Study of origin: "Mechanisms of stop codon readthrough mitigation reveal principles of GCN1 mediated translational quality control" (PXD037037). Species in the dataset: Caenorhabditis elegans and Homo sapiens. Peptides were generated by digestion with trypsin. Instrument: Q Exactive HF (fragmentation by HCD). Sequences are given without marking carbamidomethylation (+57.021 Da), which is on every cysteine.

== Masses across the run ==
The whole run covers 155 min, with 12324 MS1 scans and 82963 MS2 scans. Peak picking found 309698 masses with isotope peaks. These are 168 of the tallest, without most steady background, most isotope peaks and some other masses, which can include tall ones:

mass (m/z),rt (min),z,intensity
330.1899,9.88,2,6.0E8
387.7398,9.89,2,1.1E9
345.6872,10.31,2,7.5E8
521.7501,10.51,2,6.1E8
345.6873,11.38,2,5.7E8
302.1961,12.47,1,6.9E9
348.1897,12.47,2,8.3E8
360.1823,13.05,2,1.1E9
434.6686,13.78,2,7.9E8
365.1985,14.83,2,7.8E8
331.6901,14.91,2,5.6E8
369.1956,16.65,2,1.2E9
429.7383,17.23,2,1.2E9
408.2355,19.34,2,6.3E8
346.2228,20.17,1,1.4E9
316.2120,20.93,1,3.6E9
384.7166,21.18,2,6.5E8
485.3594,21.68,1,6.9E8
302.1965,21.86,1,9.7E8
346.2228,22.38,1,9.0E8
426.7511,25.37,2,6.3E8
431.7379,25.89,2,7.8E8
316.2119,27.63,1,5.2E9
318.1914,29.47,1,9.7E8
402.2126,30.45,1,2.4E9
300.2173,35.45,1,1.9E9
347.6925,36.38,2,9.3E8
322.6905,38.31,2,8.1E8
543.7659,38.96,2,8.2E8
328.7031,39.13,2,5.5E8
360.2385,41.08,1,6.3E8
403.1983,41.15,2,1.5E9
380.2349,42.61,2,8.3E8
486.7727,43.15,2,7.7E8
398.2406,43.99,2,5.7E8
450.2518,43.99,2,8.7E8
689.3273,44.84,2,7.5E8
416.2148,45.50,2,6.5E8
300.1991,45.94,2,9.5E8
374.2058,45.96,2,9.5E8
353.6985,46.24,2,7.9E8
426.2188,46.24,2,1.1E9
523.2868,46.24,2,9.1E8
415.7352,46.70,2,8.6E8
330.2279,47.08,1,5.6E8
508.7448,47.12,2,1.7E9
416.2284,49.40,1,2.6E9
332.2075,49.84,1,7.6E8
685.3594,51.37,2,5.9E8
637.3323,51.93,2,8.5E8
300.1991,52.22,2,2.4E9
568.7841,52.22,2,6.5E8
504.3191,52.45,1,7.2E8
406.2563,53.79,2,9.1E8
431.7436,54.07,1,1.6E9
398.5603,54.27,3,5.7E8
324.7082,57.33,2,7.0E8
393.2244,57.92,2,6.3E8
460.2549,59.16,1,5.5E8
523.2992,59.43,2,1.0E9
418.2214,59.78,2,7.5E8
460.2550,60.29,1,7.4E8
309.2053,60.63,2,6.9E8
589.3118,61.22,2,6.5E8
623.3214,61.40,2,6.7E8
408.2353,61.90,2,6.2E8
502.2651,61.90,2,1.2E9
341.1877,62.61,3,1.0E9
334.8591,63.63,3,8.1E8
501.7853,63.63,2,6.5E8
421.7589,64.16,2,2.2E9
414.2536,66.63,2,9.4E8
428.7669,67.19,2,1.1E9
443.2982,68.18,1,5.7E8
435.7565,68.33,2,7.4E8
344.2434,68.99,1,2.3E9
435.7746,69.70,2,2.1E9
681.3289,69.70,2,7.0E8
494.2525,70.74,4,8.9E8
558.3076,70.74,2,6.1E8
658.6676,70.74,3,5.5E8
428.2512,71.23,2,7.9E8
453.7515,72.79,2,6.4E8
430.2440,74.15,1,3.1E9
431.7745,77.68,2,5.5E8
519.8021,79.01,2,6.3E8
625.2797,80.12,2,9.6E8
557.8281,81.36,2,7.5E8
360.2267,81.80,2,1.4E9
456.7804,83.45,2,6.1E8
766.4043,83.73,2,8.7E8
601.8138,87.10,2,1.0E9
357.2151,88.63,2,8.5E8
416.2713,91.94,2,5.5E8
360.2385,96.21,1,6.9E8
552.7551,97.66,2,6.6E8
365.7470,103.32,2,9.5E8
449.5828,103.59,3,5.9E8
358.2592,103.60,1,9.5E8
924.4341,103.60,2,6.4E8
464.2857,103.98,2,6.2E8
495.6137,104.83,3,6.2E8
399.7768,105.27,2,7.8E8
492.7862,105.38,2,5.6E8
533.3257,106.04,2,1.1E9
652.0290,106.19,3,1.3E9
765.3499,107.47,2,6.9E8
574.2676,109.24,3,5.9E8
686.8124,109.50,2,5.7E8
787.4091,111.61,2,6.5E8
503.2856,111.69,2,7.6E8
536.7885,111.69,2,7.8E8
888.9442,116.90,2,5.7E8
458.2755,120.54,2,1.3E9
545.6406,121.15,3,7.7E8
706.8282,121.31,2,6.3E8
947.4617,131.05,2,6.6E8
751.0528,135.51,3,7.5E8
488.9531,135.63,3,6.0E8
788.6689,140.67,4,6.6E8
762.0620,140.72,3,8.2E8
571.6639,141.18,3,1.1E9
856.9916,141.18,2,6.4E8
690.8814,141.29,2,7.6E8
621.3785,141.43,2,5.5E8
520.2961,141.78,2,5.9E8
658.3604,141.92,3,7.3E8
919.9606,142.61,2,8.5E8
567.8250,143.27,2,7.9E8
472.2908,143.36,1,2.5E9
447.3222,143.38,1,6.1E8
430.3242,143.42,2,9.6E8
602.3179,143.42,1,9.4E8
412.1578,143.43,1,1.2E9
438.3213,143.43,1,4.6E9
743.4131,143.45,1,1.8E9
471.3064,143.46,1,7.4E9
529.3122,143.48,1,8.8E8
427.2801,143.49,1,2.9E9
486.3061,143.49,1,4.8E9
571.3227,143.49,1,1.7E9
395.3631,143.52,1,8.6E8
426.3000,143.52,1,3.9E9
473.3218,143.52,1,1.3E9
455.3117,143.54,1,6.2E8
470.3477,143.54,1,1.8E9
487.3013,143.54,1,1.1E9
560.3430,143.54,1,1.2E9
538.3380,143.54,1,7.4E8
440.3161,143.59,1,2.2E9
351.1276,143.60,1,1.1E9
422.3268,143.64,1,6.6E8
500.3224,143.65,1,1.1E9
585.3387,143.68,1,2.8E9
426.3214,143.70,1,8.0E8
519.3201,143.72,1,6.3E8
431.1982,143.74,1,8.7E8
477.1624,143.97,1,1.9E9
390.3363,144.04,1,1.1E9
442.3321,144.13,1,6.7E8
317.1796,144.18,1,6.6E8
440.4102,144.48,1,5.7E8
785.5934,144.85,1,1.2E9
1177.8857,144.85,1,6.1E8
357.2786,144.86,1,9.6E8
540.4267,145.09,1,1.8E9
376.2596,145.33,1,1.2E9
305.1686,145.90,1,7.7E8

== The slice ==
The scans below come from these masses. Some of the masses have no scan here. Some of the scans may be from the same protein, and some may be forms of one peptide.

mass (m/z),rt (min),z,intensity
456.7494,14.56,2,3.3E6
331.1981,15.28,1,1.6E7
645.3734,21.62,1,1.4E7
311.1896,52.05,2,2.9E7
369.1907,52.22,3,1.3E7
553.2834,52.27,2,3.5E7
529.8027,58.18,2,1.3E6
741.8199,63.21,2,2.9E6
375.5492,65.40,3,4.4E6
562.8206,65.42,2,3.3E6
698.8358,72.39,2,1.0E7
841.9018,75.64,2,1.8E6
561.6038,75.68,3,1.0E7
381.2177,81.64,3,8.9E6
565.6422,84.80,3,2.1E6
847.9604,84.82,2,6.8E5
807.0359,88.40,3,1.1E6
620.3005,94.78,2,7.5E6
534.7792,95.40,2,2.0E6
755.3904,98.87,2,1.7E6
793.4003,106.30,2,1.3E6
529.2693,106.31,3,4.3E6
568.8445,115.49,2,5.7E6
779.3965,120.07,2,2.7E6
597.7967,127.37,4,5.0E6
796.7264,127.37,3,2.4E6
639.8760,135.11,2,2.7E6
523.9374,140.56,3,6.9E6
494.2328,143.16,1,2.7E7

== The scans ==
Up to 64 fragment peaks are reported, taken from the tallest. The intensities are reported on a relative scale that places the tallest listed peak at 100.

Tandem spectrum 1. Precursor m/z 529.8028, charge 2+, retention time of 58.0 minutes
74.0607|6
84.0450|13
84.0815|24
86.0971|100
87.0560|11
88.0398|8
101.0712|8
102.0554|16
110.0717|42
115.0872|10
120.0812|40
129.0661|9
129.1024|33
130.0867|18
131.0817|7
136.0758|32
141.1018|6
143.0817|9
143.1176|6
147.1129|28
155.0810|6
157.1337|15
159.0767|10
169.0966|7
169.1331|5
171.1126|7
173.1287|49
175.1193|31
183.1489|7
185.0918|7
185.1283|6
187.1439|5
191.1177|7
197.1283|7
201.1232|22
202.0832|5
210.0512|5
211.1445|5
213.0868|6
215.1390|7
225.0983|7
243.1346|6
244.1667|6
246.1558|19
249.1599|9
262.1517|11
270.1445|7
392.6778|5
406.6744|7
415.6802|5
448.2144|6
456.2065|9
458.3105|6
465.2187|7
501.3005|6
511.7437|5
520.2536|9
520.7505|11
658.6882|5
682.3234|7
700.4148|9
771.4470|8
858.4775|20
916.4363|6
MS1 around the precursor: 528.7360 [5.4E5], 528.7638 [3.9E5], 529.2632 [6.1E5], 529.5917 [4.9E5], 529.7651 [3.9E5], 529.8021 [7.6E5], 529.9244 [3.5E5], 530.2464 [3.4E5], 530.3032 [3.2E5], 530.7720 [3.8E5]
Matches:
  SLSANQALVR | very strong, 99%
Protein: EGF-like domain-containing protein (CELE_R09H10.5, Q21884)
Annotated peaks: 84.05 imm(Q-NH3), 86.10 imm(L/I), 87.06 imm(N), 101.07 imm(Q), 173.13 a2, 175.12 y1, 201.12 b2, 270.14 b3-H2O, 456.21 b5-NH3, 458.31 y4, 700.41 y6, 771.45 y7, 858.48 y8

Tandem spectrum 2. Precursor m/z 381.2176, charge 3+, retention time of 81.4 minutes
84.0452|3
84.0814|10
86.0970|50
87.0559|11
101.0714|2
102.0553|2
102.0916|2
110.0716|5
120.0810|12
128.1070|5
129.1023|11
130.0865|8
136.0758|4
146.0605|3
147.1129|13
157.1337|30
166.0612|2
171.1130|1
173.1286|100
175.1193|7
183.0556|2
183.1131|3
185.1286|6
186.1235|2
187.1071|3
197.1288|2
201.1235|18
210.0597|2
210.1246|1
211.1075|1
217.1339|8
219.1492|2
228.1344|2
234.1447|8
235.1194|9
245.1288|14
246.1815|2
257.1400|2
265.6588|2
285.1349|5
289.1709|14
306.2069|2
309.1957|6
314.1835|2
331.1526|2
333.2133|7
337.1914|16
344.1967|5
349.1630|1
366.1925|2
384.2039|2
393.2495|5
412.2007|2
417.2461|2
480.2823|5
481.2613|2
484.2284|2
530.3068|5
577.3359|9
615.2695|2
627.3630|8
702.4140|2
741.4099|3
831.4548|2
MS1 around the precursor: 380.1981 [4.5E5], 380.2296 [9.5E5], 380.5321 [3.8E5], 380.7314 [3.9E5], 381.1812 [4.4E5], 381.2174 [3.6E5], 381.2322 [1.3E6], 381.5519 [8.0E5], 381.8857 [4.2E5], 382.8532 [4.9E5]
Matches: no confident match

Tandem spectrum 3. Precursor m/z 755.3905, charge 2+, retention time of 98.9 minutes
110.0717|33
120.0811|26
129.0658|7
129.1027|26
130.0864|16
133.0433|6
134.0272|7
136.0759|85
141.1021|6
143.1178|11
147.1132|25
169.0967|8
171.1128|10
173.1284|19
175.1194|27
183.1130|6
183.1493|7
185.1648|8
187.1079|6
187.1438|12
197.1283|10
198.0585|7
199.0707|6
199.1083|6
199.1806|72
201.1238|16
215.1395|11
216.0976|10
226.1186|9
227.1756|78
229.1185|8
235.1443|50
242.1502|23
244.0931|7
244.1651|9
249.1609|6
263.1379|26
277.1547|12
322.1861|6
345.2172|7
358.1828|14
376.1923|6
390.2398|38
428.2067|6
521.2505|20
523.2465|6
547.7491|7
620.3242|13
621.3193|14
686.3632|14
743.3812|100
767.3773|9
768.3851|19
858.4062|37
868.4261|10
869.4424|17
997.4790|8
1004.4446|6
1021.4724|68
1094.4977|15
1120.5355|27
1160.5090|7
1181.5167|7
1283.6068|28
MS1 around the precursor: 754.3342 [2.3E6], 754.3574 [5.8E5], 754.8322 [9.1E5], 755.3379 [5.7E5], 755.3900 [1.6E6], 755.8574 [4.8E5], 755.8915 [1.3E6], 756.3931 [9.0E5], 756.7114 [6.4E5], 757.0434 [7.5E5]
Matches:
  LIYVYDGPNVNSR | very strong, 99%
Protein: CUB-like domain-containing protein (cld-9, G5EFQ6)
Annotated peaks: 136.08 imm(Y), 175.12 y1, 199.18 a2, 227.18 b2, 235.14 internal-YV-CO, 249.16 internal-IY-CO, 263.14 internal-YV, 277.15 internal-IY, 358.18 y3-H2O, 376.19 y3, 390.24 b3, 686.36 y6, 743.38 y7, 858.41 y8, 1004.44 y9-NH3, 1021.47 y9, 1120.54 y10, 1283.61 y11

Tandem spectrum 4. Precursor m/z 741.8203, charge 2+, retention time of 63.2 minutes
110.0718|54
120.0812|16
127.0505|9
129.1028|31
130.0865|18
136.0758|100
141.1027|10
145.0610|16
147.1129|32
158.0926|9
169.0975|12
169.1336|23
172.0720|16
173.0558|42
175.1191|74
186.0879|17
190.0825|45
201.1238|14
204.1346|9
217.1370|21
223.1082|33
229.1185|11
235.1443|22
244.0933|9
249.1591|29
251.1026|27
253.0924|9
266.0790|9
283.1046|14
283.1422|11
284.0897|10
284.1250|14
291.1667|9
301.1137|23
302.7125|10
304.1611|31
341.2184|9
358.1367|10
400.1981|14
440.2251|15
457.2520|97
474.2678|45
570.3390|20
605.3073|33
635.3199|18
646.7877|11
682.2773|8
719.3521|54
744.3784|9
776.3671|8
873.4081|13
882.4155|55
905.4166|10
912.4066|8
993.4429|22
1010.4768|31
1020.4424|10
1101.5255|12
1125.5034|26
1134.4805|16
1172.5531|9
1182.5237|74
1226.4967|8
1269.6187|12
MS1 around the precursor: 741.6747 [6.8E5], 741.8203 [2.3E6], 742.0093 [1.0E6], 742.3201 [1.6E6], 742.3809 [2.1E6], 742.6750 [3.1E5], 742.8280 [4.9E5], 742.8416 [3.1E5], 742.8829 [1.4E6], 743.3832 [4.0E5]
Matches:
  DGQGDQYNMGIER | very strong, 99%
Protein: cathepsin X (cpz-2, P92005)
Annotated peaks: 136.08 imm(Y), 145.06 a2, 158.09 y1-NH3, 173.06 b2, 175.12 y1, 186.09 internal-GQ, 244.09 internal-DQ, 283.10 b3-H2O, 284.09 b3-NH3, 301.11 b3, 304.16 y2, 358.14 b4, 474.27 y4, 605.31 y5, 646.79 y11-H2O 2+, 719.35 y6, 882.42 y7, 993.44 y8-NH3, 1010.48 y8, 1125.50 y9, 1182.52 y10

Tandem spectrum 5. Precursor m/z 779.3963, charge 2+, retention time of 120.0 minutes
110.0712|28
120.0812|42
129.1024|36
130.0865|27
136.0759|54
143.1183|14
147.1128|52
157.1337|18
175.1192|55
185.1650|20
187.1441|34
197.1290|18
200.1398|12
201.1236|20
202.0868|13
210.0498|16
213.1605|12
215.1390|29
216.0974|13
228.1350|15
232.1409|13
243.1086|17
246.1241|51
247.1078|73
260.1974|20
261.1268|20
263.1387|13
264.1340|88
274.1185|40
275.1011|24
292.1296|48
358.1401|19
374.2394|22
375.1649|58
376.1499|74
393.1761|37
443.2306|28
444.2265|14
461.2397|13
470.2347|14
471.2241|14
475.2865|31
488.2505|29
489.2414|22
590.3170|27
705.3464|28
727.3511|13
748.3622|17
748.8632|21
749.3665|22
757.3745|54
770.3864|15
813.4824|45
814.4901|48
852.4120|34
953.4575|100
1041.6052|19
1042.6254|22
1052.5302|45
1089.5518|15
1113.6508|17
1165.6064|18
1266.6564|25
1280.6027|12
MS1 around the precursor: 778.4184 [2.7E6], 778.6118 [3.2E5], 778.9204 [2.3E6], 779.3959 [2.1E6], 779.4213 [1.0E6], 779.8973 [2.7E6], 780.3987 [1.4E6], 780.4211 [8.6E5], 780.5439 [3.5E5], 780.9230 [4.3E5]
Matches:
  QYTLVTFDDTNIK | very strong, 99%
Protein: EGF-like domain-containing protein (CELE_R09H10.5, Q21884)
Annotated peaks: 120.08 imm(F), 129.10 y1-H2O, 130.09 y1-NH3, 136.08 imm(Y), 147.11 y1, 185.17 internal-LV-CO, 187.14 internal-TL-CO, 197.13 internal-TL-H2O, 200.14 internal-NI-CO, 201.12 internal-VT, 213.16 internal-LV, 215.14 internal-TL, 216.10 internal-TN, 228.14 internal-NI, 260.20 y2, 264.13 a2, 274.12 b2-H2O, 275.10 b2-NH3, 292.13 b2, 374.24 y3, 375.16 b3-H2O, 376.15 b3-NH3, 393.18 b3, 475.29 y4, 488.25 b4-H2O, 489.24 b4-NH3, 590.32 y5, 705.35 y6, 770.39 p-H2O 2+, 852.41 y7, 953.46 y8, 1052.53 y9, 1165.61 y10, 1266.66 y11

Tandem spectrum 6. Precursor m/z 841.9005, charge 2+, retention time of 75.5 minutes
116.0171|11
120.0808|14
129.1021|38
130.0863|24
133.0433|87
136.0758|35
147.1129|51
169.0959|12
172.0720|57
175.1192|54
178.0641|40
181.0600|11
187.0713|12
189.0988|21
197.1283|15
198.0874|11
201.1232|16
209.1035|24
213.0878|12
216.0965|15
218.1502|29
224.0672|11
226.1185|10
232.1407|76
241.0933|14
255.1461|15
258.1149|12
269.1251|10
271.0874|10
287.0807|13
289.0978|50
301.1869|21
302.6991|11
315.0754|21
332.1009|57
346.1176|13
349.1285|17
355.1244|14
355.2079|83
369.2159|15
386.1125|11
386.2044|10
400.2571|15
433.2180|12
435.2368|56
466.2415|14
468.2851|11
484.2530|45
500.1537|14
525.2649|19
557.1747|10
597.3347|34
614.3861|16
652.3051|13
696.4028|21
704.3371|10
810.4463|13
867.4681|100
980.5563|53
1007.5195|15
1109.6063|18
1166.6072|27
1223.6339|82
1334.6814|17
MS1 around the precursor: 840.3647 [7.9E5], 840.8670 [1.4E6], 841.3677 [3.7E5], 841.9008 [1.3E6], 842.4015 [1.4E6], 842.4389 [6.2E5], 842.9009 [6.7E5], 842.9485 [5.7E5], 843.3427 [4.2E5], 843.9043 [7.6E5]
Matches:
  GNCQGGEIGNVLEHAK | very strong, 99%
Protein: cathepsin X (cpz-2, P92005)
Annotated peaks: 129.10 y1-H2O, 130.09 y1-NH3, 133.04 imm(C(cam)), 147.11 y1, 172.07 b2, 187.07 internal-GE, 201.12 y2-NH3, 209.10 internal-HA, 218.15 y2, 289.10 internal-CQ, 315.08 b3-NH3, 332.10 b3, 346.12 internal-CQG, 355.21 y3, 466.24 y4-H2O, 484.25 y4, 500.15 b5-NH3, 557.17 b6-NH3, 597.33 y5, 696.40 y6, 810.45 y7, 867.47 y8, 980.56 y9, 1109.61 y10, 1166.61 y11, 1223.63 y12, 1334.68 y13-NH3

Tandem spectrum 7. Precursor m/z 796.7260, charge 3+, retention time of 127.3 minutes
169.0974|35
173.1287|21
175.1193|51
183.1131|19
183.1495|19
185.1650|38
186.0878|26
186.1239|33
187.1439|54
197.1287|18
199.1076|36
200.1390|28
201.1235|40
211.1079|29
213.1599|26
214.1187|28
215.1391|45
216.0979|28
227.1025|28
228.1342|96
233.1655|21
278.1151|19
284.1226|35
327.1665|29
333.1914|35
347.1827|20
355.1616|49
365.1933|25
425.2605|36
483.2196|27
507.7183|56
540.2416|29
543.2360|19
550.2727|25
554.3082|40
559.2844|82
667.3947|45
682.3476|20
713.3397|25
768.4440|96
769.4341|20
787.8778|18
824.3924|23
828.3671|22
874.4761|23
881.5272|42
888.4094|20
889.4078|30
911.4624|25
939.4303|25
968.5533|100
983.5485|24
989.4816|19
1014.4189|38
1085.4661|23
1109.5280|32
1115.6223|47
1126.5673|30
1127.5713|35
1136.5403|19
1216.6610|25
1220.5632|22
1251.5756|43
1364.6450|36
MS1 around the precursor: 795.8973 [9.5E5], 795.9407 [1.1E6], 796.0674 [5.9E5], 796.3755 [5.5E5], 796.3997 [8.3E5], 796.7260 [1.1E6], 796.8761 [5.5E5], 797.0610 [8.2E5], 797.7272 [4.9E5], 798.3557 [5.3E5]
Matches:
  NLHNAYDADASTFSLTIEHLR | very strong, 99%
Protein: Nuclear RNA export factor 1 (nxf-1, Q9XVS7)
Annotated peaks: 173.13 internal-SL-CO, 175.12 y1, 183.11 internal-SL-H2O, 186.09 internal-NA, 187.14 internal-LT-CO, 197.13 internal-LT-H2O, 200.14 a2, 201.12 internal-SL, 211.11 b2-NH3, 215.14 internal-LT, 228.13 b2, 347.18 b3-H2O, 365.19 b3, 425.26 y3, 507.72 b9 2+, 543.24 b10 2+, 550.27 b5, 554.31 y4, 667.39 y5, 713.34 b6, 768.44 y6, 828.37 b7, 881.53 y7, 968.55 y8, 1014.42 b9, 1085.47 b10, 1115.62 y9, 1216.66 y10

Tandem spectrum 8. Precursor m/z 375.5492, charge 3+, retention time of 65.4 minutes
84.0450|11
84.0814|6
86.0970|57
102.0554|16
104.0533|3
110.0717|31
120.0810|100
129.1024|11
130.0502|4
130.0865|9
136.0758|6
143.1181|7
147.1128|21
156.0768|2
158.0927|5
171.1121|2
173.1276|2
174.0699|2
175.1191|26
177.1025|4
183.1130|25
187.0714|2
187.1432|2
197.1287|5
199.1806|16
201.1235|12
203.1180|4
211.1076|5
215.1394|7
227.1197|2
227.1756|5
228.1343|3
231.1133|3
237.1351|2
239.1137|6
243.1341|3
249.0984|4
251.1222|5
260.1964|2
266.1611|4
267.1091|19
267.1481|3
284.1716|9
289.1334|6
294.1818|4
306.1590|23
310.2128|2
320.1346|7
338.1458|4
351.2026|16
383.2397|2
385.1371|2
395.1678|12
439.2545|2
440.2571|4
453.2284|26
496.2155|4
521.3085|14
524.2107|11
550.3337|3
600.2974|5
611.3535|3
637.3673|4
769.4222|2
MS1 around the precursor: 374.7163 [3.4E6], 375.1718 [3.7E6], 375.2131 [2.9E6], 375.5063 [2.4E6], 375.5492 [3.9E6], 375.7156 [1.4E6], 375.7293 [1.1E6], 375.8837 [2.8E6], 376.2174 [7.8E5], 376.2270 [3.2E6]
Matches:
  LLESADLVHK | very strong, 99%
Protein: Exocyst complex component 5 (sec-10, Q18406)
Annotated peaks: 84.05 imm(E-H2O), 84.08 imm(K-NH3), 86.10 imm(L/I), 102.06 imm(E), 110.07 imm(H), 129.10 y1-H2O, 130.09 y1-NH3, 147.11 y1, 199.18 a2, 227.18 b2, 266.16 y2-H2O, 267.15 y2-NH3, 284.17 y2, 383.24 y3, 611.35 y5, 769.42 y7

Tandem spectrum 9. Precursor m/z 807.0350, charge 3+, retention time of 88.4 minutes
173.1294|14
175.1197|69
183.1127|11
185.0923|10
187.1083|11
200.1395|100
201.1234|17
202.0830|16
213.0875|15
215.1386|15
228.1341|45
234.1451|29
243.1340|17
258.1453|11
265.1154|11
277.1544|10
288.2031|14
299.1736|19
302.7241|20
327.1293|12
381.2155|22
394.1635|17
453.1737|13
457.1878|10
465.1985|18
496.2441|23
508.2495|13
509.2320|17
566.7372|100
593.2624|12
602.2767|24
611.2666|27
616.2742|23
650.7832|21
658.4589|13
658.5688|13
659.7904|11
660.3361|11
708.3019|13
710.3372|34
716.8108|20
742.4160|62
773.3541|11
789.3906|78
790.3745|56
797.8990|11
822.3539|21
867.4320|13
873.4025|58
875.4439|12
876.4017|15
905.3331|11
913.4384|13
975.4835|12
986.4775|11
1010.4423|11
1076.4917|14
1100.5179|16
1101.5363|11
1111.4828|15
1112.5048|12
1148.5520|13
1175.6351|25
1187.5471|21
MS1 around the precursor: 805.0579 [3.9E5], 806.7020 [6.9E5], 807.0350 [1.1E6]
Matches:
  NIAHGEHEEDVSNIYVDDFSK at M+1 | very strong, 99%
Protein: DiSHevelled related (dsh-2, Q18239)
Annotated peaks: 187.11 internal-VS, 200.14 a2, 202.08 internal-SN, 228.13 b2, 234.15 y2, 277.15 internal-IY, 299.17 b3, 381.22 y3, 453.17 internal-GEHE, 496.24 y4, 509.23 b9 2+, 566.74 b10 2+, 593.26 y5-H2O, 611.27 y5, 616.27 b11 2+, 650.78 b12-H2O 2+, 659.79 b12 2+, 708.30 b13-NH3 2+, 710.34 y6, 716.81 b13 2+, 773.35 b14 2+, 873.40 y7, 986.48 y8, 1010.44 b18-H2O 2+, 1100.52 y9, 1187.55 y10

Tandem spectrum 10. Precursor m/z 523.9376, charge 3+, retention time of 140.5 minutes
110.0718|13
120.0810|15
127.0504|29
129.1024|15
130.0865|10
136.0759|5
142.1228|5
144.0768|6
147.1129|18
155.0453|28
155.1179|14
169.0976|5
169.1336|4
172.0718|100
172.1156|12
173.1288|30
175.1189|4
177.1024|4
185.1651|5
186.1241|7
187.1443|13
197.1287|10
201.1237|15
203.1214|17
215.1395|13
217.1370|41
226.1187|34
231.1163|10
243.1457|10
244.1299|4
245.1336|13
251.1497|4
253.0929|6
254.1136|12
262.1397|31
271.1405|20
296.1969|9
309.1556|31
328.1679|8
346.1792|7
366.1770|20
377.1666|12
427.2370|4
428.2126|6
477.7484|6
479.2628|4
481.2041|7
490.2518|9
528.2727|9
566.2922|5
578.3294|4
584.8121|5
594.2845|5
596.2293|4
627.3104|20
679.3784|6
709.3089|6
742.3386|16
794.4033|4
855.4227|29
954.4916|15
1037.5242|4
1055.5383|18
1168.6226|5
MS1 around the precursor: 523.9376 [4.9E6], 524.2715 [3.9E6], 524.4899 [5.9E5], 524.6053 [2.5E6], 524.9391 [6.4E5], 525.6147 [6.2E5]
Matches:
  GNVMLTVLDHIDDK | very strong, 99%
Protein: Nuclear RNA export factor 1 (nxf-1, Q9XVS7)
Annotated peaks: 110.07 imm(H), 129.10 y1-H2O, 130.09 y1-NH3, 144.08 a2, 147.11 y1, 155.05 b2-NH3, 172.07 b2, 173.13 internal-TV-CO, 187.14 internal-LT-CO, 197.13 internal-LT-H2O, 201.12 internal-TV, 203.12 internal-VM-CO, 215.14 internal-LT, 217.14 internal-ML-CO, 231.12 internal-VM, 243.15 a3, 244.13 y2-H2O, 245.13 internal-ML, 251.15 internal-HI, 253.09 internal-DH, 254.11 b3-NH3, 262.14 y2, 271.14 b3, 328.17 internal-MLT-H2O, 346.18 internal-MLT, 366.18 internal-LDH, 377.17 y3, 428.21 y7 2+, 477.75 y8 2+, 479.26 internal-LDHI, 481.20 internal-DHID, 490.25 y4, 528.27 y9 2+, 584.81 y10 2+, 627.31 y5, 742.34 y6, 855.42 y7, 954.49 y8, 1037.52 y9-H2O, 1055.54 y9, 1168.62 y10

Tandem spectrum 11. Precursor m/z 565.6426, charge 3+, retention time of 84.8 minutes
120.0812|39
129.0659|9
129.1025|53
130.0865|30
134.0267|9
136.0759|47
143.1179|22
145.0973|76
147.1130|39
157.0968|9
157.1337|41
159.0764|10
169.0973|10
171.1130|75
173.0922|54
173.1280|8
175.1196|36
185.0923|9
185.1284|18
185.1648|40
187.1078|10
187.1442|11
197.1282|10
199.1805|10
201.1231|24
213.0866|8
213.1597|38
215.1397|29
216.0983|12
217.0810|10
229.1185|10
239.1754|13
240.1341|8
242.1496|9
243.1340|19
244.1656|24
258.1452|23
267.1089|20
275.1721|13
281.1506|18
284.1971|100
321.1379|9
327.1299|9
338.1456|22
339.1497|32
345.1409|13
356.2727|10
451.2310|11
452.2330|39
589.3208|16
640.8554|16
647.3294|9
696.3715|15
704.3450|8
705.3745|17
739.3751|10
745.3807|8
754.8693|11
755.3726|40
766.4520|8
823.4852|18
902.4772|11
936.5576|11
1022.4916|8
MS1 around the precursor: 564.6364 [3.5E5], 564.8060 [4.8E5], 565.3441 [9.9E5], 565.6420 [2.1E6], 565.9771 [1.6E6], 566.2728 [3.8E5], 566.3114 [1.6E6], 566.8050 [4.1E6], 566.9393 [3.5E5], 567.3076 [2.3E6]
Matches:
  TAIESQELGHQLLQK | very strong, 99%
Protein: Intersectin-1 (itsn-1, A0A0K3AS36)
Annotated peaks: 129.10 y1-H2O, 130.09 y1-NH3, 145.10 a2, 147.11 y1, 173.09 b2, 258.15 y2-NH3, 275.17 y2, 327.13 internal-ESQ-H2O, 345.14 internal-ESQ, 640.86 y11 2+, 696.37 y12-H2O 2+, 705.37 y12 2+, 766.45 y6, 823.49 y7, 936.56 y8

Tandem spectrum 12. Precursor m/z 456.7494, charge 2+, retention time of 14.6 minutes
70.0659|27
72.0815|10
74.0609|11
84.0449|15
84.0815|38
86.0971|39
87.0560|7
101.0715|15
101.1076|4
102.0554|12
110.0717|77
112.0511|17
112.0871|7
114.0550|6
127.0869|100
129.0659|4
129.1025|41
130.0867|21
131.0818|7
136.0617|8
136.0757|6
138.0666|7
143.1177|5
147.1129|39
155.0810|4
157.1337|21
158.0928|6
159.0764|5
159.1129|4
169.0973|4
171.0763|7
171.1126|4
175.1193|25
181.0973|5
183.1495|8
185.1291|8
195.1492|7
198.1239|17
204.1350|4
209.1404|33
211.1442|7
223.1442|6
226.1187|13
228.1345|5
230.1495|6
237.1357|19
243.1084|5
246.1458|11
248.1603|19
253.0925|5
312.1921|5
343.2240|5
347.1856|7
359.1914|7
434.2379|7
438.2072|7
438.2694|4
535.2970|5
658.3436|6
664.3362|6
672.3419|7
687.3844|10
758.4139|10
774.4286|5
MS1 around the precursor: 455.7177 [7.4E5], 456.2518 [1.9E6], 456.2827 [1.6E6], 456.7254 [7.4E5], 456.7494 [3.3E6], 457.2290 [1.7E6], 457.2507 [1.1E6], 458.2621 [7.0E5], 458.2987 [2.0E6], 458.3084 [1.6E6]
Matches:
  HVQGLETK at M+1 | strong, 90%
Protein: DiSHevelled related (dsh-2, Q18239)
Annotated peaks: 72.08 imm(V), 74.06 imm(T), 84.04 imm(E-H2O), 84.08 imm(K-NH3), 86.10 imm(L/I), 101.07 imm(Q), 101.11 imm(K), 102.06 imm(E), 110.07 imm(H), 129.10 y1-H2O, 130.09 y1-NH3, 147.11 y1, 209.14 a2, 230.15 y2-H2O, 237.14 b2, 248.16 y2, 347.19 b3-H2O, 359.19 y3-H2O, 535.30 b5, 658.34 y6-NH3, 664.34 b6, 774.43 y7

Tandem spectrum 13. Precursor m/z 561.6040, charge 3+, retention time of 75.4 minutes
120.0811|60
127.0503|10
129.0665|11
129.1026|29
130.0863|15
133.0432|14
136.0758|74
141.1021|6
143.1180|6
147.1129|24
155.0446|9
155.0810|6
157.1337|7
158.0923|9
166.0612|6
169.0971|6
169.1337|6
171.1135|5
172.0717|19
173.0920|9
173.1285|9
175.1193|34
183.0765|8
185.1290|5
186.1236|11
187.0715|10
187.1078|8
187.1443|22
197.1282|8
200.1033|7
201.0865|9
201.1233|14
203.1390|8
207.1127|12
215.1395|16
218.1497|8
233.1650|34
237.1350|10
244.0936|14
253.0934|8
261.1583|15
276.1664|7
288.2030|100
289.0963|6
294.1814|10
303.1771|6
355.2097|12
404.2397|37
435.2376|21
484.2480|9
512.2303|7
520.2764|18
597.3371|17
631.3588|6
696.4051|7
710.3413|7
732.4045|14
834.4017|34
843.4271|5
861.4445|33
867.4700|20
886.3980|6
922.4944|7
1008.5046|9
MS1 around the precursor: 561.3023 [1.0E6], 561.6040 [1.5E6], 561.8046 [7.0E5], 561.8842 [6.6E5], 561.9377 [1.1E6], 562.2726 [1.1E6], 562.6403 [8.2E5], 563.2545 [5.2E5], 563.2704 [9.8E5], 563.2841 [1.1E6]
The same neutral mass as scan 6, in a different charge state and at about the same time. Shared peaks include scan 6's b2, y1, y2, y3, y4, y5, y6 and y8.
Matches:
  GNCQGGEIGNVLEHAK | very strong, 99%
Protein: cathepsin X (cpz-2, P92005)
Annotated peaks: 129.10 y1-H2O, 130.09 y1-NH3, 133.04 imm(C(cam)), 147.11 y1, 155.04 b2-NH3, 172.07 b2, 201.12 y2-NH3, 218.15 y2, 355.21 y3, 484.25 y4, 597.34 y5, 696.41 y6, 867.47 y8

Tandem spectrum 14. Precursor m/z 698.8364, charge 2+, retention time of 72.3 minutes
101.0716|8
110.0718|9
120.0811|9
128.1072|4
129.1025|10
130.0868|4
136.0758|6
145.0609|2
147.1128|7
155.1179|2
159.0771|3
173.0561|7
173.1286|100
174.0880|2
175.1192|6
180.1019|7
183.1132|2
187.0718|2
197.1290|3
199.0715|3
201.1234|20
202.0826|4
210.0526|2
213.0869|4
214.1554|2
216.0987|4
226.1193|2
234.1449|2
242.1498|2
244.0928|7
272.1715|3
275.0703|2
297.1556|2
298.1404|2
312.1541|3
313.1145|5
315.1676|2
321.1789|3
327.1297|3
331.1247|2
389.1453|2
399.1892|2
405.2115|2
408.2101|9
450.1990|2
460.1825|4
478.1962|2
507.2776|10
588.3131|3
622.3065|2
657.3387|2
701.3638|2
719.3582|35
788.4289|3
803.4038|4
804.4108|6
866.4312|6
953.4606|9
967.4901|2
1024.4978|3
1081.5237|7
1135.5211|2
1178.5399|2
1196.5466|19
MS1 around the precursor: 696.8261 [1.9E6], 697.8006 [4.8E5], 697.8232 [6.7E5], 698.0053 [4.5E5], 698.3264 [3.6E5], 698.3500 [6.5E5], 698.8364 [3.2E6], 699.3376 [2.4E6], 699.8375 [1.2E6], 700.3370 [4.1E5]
Matches:
  TVN[+0.9840]GASFPDVSSSK | very strong, 98%
Protein: EGF-like domain-containing protein (CELE_R09H10.5, Q21884)
Annotated peaks: 120.08 imm(F), 129.10 y1-H2O, 130.09 y1-NH3, 145.06 internal-N[+0.9840]G-CO, 147.11 y1, 159.08 internal-AS, 173.06 internal-N[+0.9840]G, 173.13 a2, 183.11 b2-H2O, 201.12 b2, 213.09 internal-PD, 216.10 internal-GAS, 234.14 y2, 244.09 internal-N[+0.9840]GA, 298.14 b3-H2O, 312.15 internal-PDV, 321.18 y3, 331.12 internal-N[+0.9840]GAS, 399.19 internal-PDVS, 408.21 y4, 507.28 y5, 622.31 y6, 719.36 y7, 866.43 y8, 953.46 y9, 1024.50 y10, 1081.52 y11, 1178.54 y12-H2O, 1196.55 y12

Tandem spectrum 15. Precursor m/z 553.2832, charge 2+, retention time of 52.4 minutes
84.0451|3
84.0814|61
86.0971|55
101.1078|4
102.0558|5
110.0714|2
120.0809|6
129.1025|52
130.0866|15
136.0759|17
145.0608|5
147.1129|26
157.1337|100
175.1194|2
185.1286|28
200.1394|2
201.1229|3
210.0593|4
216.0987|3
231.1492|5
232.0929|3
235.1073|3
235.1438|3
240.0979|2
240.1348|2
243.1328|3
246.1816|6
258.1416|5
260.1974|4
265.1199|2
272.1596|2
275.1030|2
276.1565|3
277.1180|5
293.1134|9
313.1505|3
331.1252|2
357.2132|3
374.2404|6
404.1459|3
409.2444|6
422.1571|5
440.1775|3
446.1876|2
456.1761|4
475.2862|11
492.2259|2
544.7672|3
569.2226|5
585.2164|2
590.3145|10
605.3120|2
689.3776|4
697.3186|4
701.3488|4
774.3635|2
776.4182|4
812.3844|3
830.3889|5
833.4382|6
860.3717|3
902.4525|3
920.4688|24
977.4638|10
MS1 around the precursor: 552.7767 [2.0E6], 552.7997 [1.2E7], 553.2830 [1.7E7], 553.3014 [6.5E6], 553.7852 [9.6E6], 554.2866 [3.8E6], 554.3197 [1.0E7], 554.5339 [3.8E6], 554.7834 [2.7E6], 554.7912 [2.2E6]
Matches:
  KFEYEYVK | very strong, 99%
Protein: cathepsin X (cpz-2, P92005)
Annotated peaks: 84.05 imm(E-H2O), 84.08 imm(K-NH3), 101.11 a1, 102.06 imm(E), 120.08 imm(F), 129.10 y1-H2O, 130.09 y1-NH3, 136.08 imm(Y), 147.11 y1, 246.18 y2, 409.24 y3, 544.77 p-NH3 2+, 697.32 b5, 701.35 y5, 812.38 y6-H2O, 830.39 y6, 860.37 b6, 977.46 y7
Probably mixed in: AISGSVDTNLK, 2+, precursor 552.80. Ions: 185.13 b2, 260.20 y2, 272.16 b3, 374.24 y3, 475.29 y4, 590.31 y5, 689.38 y6, 776.42 y7, 833.44 y8, 920.47 y9

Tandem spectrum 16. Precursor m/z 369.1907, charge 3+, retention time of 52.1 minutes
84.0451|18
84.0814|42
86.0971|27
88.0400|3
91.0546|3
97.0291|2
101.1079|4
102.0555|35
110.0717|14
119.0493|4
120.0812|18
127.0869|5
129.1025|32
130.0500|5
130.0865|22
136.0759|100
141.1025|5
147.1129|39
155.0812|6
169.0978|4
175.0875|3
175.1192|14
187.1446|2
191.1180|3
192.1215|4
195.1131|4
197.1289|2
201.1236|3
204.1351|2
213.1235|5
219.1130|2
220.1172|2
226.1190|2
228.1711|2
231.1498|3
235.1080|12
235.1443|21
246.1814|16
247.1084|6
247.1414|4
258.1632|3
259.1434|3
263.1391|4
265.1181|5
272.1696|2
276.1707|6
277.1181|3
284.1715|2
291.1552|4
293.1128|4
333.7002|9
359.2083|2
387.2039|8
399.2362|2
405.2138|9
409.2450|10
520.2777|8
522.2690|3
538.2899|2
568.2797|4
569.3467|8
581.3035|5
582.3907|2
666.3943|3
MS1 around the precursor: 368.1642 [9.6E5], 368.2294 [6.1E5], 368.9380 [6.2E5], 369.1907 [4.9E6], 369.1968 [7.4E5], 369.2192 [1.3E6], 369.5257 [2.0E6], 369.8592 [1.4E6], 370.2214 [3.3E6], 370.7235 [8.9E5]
Same neutral mass as scan 15, in a different charge state and at about the same time. Recurring here: that scan's y1, y2 and y3.
Matches:
  KFEYEYVK | very strong, 99%
Protein: cathepsin X (cpz-2, P92005)
Annotated peaks: 84.05 imm(E-H2O), 84.08 imm(K-NH3), 101.11 a1, 102.06 imm(E), 120.08 imm(F), 129.10 y1-H2O, 130.09 y1-NH3, 136.08 imm(Y), 147.11 y1, 228.17 y2-H2O, 235.14 internal-YV-CO, 246.18 y2, 258.16 b2-H2O, 259.14 b2-NH3, 263.14 internal-YV, 265.12 internal-EY-CO, 276.17 b2, 277.12 internal-FE, 293.11 internal-EY, 387.20 b3-H2O, 405.21 b3, 409.25 y3, 520.28 y4-H2O, 538.29 y4, 568.28 b4

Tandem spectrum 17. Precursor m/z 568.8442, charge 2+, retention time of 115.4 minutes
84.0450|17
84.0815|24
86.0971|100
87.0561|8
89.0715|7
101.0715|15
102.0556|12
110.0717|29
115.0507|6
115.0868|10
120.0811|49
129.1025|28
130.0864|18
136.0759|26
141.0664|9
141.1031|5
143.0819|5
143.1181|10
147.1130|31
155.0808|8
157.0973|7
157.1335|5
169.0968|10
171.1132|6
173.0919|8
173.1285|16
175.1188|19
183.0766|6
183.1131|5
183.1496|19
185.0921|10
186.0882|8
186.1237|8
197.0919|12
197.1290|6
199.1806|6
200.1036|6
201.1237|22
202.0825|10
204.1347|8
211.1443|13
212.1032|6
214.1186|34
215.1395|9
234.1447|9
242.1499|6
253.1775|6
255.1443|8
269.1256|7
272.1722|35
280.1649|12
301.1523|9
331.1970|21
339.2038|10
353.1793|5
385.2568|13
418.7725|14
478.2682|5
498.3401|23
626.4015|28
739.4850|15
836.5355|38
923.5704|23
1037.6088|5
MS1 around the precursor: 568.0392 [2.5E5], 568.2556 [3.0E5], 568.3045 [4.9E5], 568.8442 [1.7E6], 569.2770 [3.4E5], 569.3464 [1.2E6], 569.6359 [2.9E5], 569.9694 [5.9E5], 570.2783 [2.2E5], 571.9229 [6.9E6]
Matches:
  VNSPLQIIPR | very strong, 99%
Protein: EGF-like domain-containing protein (CELE_R09H10.5, Q21884)
Annotated peaks: 84.05 imm(Q-NH3), 86.10 imm(L/I), 87.06 imm(N), 101.07 imm(Q), 175.12 y1, 186.12 a2, 197.09 b2-NH3, 214.12 b2, 255.14 y2-NH3, 272.17 y2, 301.15 b3, 339.20 internal-PLQ, 385.26 y3, 418.77 y7 2+, 498.34 y4, 626.40 y5, 739.49 y6, 836.54 y7, 923.57 y8, 1037.61 y9

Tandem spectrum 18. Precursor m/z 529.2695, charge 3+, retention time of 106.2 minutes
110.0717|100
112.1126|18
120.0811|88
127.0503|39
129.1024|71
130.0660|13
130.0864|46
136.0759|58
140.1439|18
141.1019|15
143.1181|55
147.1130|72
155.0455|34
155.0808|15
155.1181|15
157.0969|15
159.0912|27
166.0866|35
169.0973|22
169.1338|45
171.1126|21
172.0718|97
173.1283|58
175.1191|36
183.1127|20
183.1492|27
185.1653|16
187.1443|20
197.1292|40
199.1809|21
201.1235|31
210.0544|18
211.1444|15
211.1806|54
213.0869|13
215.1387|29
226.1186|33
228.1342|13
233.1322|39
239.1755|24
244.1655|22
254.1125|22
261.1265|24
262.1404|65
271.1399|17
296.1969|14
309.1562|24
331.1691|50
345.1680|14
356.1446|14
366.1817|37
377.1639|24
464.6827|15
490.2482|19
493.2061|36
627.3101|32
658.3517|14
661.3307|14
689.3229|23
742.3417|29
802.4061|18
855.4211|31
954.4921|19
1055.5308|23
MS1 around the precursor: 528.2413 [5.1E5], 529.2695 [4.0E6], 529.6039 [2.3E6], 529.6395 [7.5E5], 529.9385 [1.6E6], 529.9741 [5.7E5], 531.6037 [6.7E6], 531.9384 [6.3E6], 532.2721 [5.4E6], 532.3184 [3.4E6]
Relative to scan 10, the neutral mass is about 16.00 Da heavier. Shared peaks include that scan's y2, y3, y4, y5, y6, y7, y8 and y9.
Matches:
  GNVM[+15.9949]LTVLDHIDDK | very strong, 99%
Protein: Nuclear RNA export factor 1 (nxf-1, Q9XVS7)
Annotated peaks: 110.07 imm(H), 129.10 y1-H2O, 130.09 y1-NH3, 147.11 y1, 155.05 b2-NH3, 172.07 b2, 254.11 b3-NH3, 262.14 y2, 271.14 b3, 377.16 y3, 490.25 y4, 627.31 y5, 742.34 y6, 855.42 y7, 954.49 y8, 1055.53 y9

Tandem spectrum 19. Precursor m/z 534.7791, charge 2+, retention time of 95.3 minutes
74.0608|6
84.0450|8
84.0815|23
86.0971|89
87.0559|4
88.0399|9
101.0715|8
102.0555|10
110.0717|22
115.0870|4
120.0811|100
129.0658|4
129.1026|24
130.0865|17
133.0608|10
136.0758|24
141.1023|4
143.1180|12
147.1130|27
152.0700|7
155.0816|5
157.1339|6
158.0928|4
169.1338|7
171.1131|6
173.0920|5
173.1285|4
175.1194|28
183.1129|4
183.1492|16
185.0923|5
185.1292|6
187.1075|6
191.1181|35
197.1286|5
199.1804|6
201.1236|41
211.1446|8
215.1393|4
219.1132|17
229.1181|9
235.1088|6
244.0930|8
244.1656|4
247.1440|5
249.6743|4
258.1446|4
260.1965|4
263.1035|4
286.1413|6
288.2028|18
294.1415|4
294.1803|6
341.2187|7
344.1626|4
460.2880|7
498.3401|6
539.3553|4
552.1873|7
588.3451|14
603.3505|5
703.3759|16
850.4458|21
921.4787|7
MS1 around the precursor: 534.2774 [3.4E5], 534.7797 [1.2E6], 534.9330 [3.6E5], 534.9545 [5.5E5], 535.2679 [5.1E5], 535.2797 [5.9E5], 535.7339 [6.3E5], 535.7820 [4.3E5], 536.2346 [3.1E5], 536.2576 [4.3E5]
Matches:
  FAFDQSVVR | very strong, 99%
Protein: Protein CASP (ceh-44, Q8IA98)
Annotated peaks: 84.05 imm(Q-NH3), 88.04 imm(D), 101.07 imm(Q), 120.08 imm(F), 158.09 y1-NH3, 175.12 y1, 191.12 a2, 219.11 b2, 460.29 y4, 588.35 y5, 703.38 y6, 850.45 y7, 921.48 y8

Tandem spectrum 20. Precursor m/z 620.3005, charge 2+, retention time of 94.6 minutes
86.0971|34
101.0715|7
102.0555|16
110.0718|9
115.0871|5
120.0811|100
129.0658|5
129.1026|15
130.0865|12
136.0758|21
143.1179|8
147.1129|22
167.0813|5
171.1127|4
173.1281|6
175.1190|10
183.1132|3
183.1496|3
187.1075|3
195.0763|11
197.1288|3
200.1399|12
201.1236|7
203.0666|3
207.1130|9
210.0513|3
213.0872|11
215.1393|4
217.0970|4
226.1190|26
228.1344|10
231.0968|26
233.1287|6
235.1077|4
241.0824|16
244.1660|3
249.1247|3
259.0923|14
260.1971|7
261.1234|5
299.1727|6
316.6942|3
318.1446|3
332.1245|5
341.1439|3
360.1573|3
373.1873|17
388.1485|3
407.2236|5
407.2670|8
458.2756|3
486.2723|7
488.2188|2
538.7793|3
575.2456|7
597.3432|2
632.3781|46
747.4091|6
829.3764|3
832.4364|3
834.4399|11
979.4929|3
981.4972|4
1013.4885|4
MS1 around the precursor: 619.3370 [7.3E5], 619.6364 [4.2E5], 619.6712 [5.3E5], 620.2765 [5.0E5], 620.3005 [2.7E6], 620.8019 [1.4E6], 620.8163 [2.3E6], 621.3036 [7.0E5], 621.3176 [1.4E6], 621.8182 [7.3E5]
Matches:
  EEFSDPQFIK | very strong, 99%
Protein: Glutaredoxin 3 (glrx-3, H2KZJ5)
Annotated peaks: 86.10 imm(L/I), 101.07 imm(Q), 102.06 a1, 120.08 imm(F), 129.10 y1-H2O, 130.09 y1-NH3, 147.11 y1, 203.07 internal-SD, 207.11 internal-FS-CO, 213.09 internal-DP, 217.10 internal-FS-H2O, 226.12 internal-PQ, 231.10 a2, 235.11 internal-FS, 241.08 b2-H2O, 259.09 b2, 260.20 y2, 316.69 y5 2+, 341.14 internal-DPQ, 373.19 internal-PQF, 388.15 b3-H2O, 407.27 y3, 486.27 internal-PQFI, 488.22 internal-DPQF, 632.38 y5, 747.41 y6, 834.44 y7, 981.50 y8

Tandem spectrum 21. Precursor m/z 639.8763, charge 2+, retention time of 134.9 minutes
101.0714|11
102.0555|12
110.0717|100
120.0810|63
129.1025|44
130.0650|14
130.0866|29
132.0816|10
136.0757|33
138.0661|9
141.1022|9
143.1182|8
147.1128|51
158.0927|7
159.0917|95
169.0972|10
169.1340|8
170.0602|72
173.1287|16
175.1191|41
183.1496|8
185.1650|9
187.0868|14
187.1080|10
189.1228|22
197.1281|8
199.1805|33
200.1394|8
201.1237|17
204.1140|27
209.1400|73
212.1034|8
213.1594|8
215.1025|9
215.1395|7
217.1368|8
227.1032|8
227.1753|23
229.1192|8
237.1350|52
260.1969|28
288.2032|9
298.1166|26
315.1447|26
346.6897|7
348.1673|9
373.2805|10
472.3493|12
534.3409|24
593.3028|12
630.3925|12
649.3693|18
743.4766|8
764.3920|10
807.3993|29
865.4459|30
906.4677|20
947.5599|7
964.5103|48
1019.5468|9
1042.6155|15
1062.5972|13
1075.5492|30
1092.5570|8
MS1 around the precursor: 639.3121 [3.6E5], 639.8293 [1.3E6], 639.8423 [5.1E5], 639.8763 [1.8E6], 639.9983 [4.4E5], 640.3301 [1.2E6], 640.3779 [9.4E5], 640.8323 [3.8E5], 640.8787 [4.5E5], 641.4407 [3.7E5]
Matches:
  HVENIVDVLLK | very strong, 99%
Protein: Exocyst complex component 5 (sec-10, Q18406)
Annotated peaks: 102.06 imm(E), 110.07 imm(H), 129.10 y1-H2O, 130.09 y1-NH3, 147.11 y1, 209.14 a2, 237.14 b2, 260.20 y2, 346.69 b6 2+, 348.17 b3-H2O, 373.28 y3, 472.35 y4, 593.30 b5, 807.40 b7, 906.47 b8, 1019.55 b9, 1042.62 y9

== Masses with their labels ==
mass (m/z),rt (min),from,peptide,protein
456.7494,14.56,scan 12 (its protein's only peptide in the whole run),HVQGLETK at M+1,dsh-2 (rests on one peptide)
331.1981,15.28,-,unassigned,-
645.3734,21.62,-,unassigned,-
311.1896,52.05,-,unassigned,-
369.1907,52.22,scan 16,KFEYEYVK,cpz-2
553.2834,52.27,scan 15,KFEYEYVK,cpz-2
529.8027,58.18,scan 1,SLSANQALVR,EGF-like domain-containing protein (Q21884)
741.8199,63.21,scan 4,DGQGDQYNMGIER,cpz-2
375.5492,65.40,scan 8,LLESADLVHK,sec-10
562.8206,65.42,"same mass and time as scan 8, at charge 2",LLESADLVHK,sec-10
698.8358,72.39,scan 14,TVN[+0.9840]GASFPDVSSSK,EGF-like domain-containing protein (Q21884)
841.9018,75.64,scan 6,GNCQGGEIGNVLEHAK,cpz-2
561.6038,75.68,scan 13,GNCQGGEIGNVLEHAK,cpz-2
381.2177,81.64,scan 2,unassigned,-
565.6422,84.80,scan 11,TAIESQELGHQLLQK,itsn-1
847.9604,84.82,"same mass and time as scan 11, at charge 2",TAIESQELGHQLLQK,itsn-1
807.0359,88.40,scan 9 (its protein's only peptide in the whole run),NIAHGEHEEDVSNIYVDDFSK at M+1,dsh-2 (rests on one peptide)
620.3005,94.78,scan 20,EEFSDPQFIK,glrx-3
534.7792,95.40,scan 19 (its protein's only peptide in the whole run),FAFDQSVVR,ceh-44 (rests on one peptide)
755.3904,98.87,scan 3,LIYVYDGPNVNSR,cld-9
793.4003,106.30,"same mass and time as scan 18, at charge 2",GNVM[+15.9949]LTVLDHIDDK,nxf-1
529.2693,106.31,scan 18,GNVM[+15.9949]LTVLDHIDDK,nxf-1
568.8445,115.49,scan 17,VNSPLQIIPR,EGF-like domain-containing protein (Q21884)
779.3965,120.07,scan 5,QYTLVTFDDTNIK,EGF-like domain-containing protein (Q21884)
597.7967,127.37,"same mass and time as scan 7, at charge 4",NLHNAYDADASTFSLTIEHLR,nxf-1
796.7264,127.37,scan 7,NLHNAYDADASTFSLTIEHLR,nxf-1
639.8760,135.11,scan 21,HVENIVDVLLK,sec-10
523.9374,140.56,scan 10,GNVMLTVLDHIDDK,nxf-1
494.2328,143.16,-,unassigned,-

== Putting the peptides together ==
- Scans 1, 5, 14 and 17: 4 peptides of EGF-like domain-containing protein (CELE_R09H10.5, Q21884). These scans cover residues 695-704, 733-746, 1206-1218 and 1434-1443 of its 1621 residues.
- Scans 4, 6, 13, 15 and 16: 3 peptides of cathepsin X (cpz-2, P92005). These scans cover residues 289-304, 379-386 and 441-453 of its 467 residues.
- Scans 7, 10 and 18: 2 peptides of Nuclear RNA export factor 1 (nxf-1, Q9XVS7). These scans cover residues 229-242 and 388-408 of its 628 residues.
- Scans 8 and 21: 2 peptides of Exocyst complex component 5 (sec-10, Q18406). These scans cover residues 114-123 and 396-406 of its 659 residues.
- Scans 9 and 12: 2 peptides of DiSHevelled related (dsh-2, Q18239). These scans cover residues 60-80 and 567-574 of its 759 residues.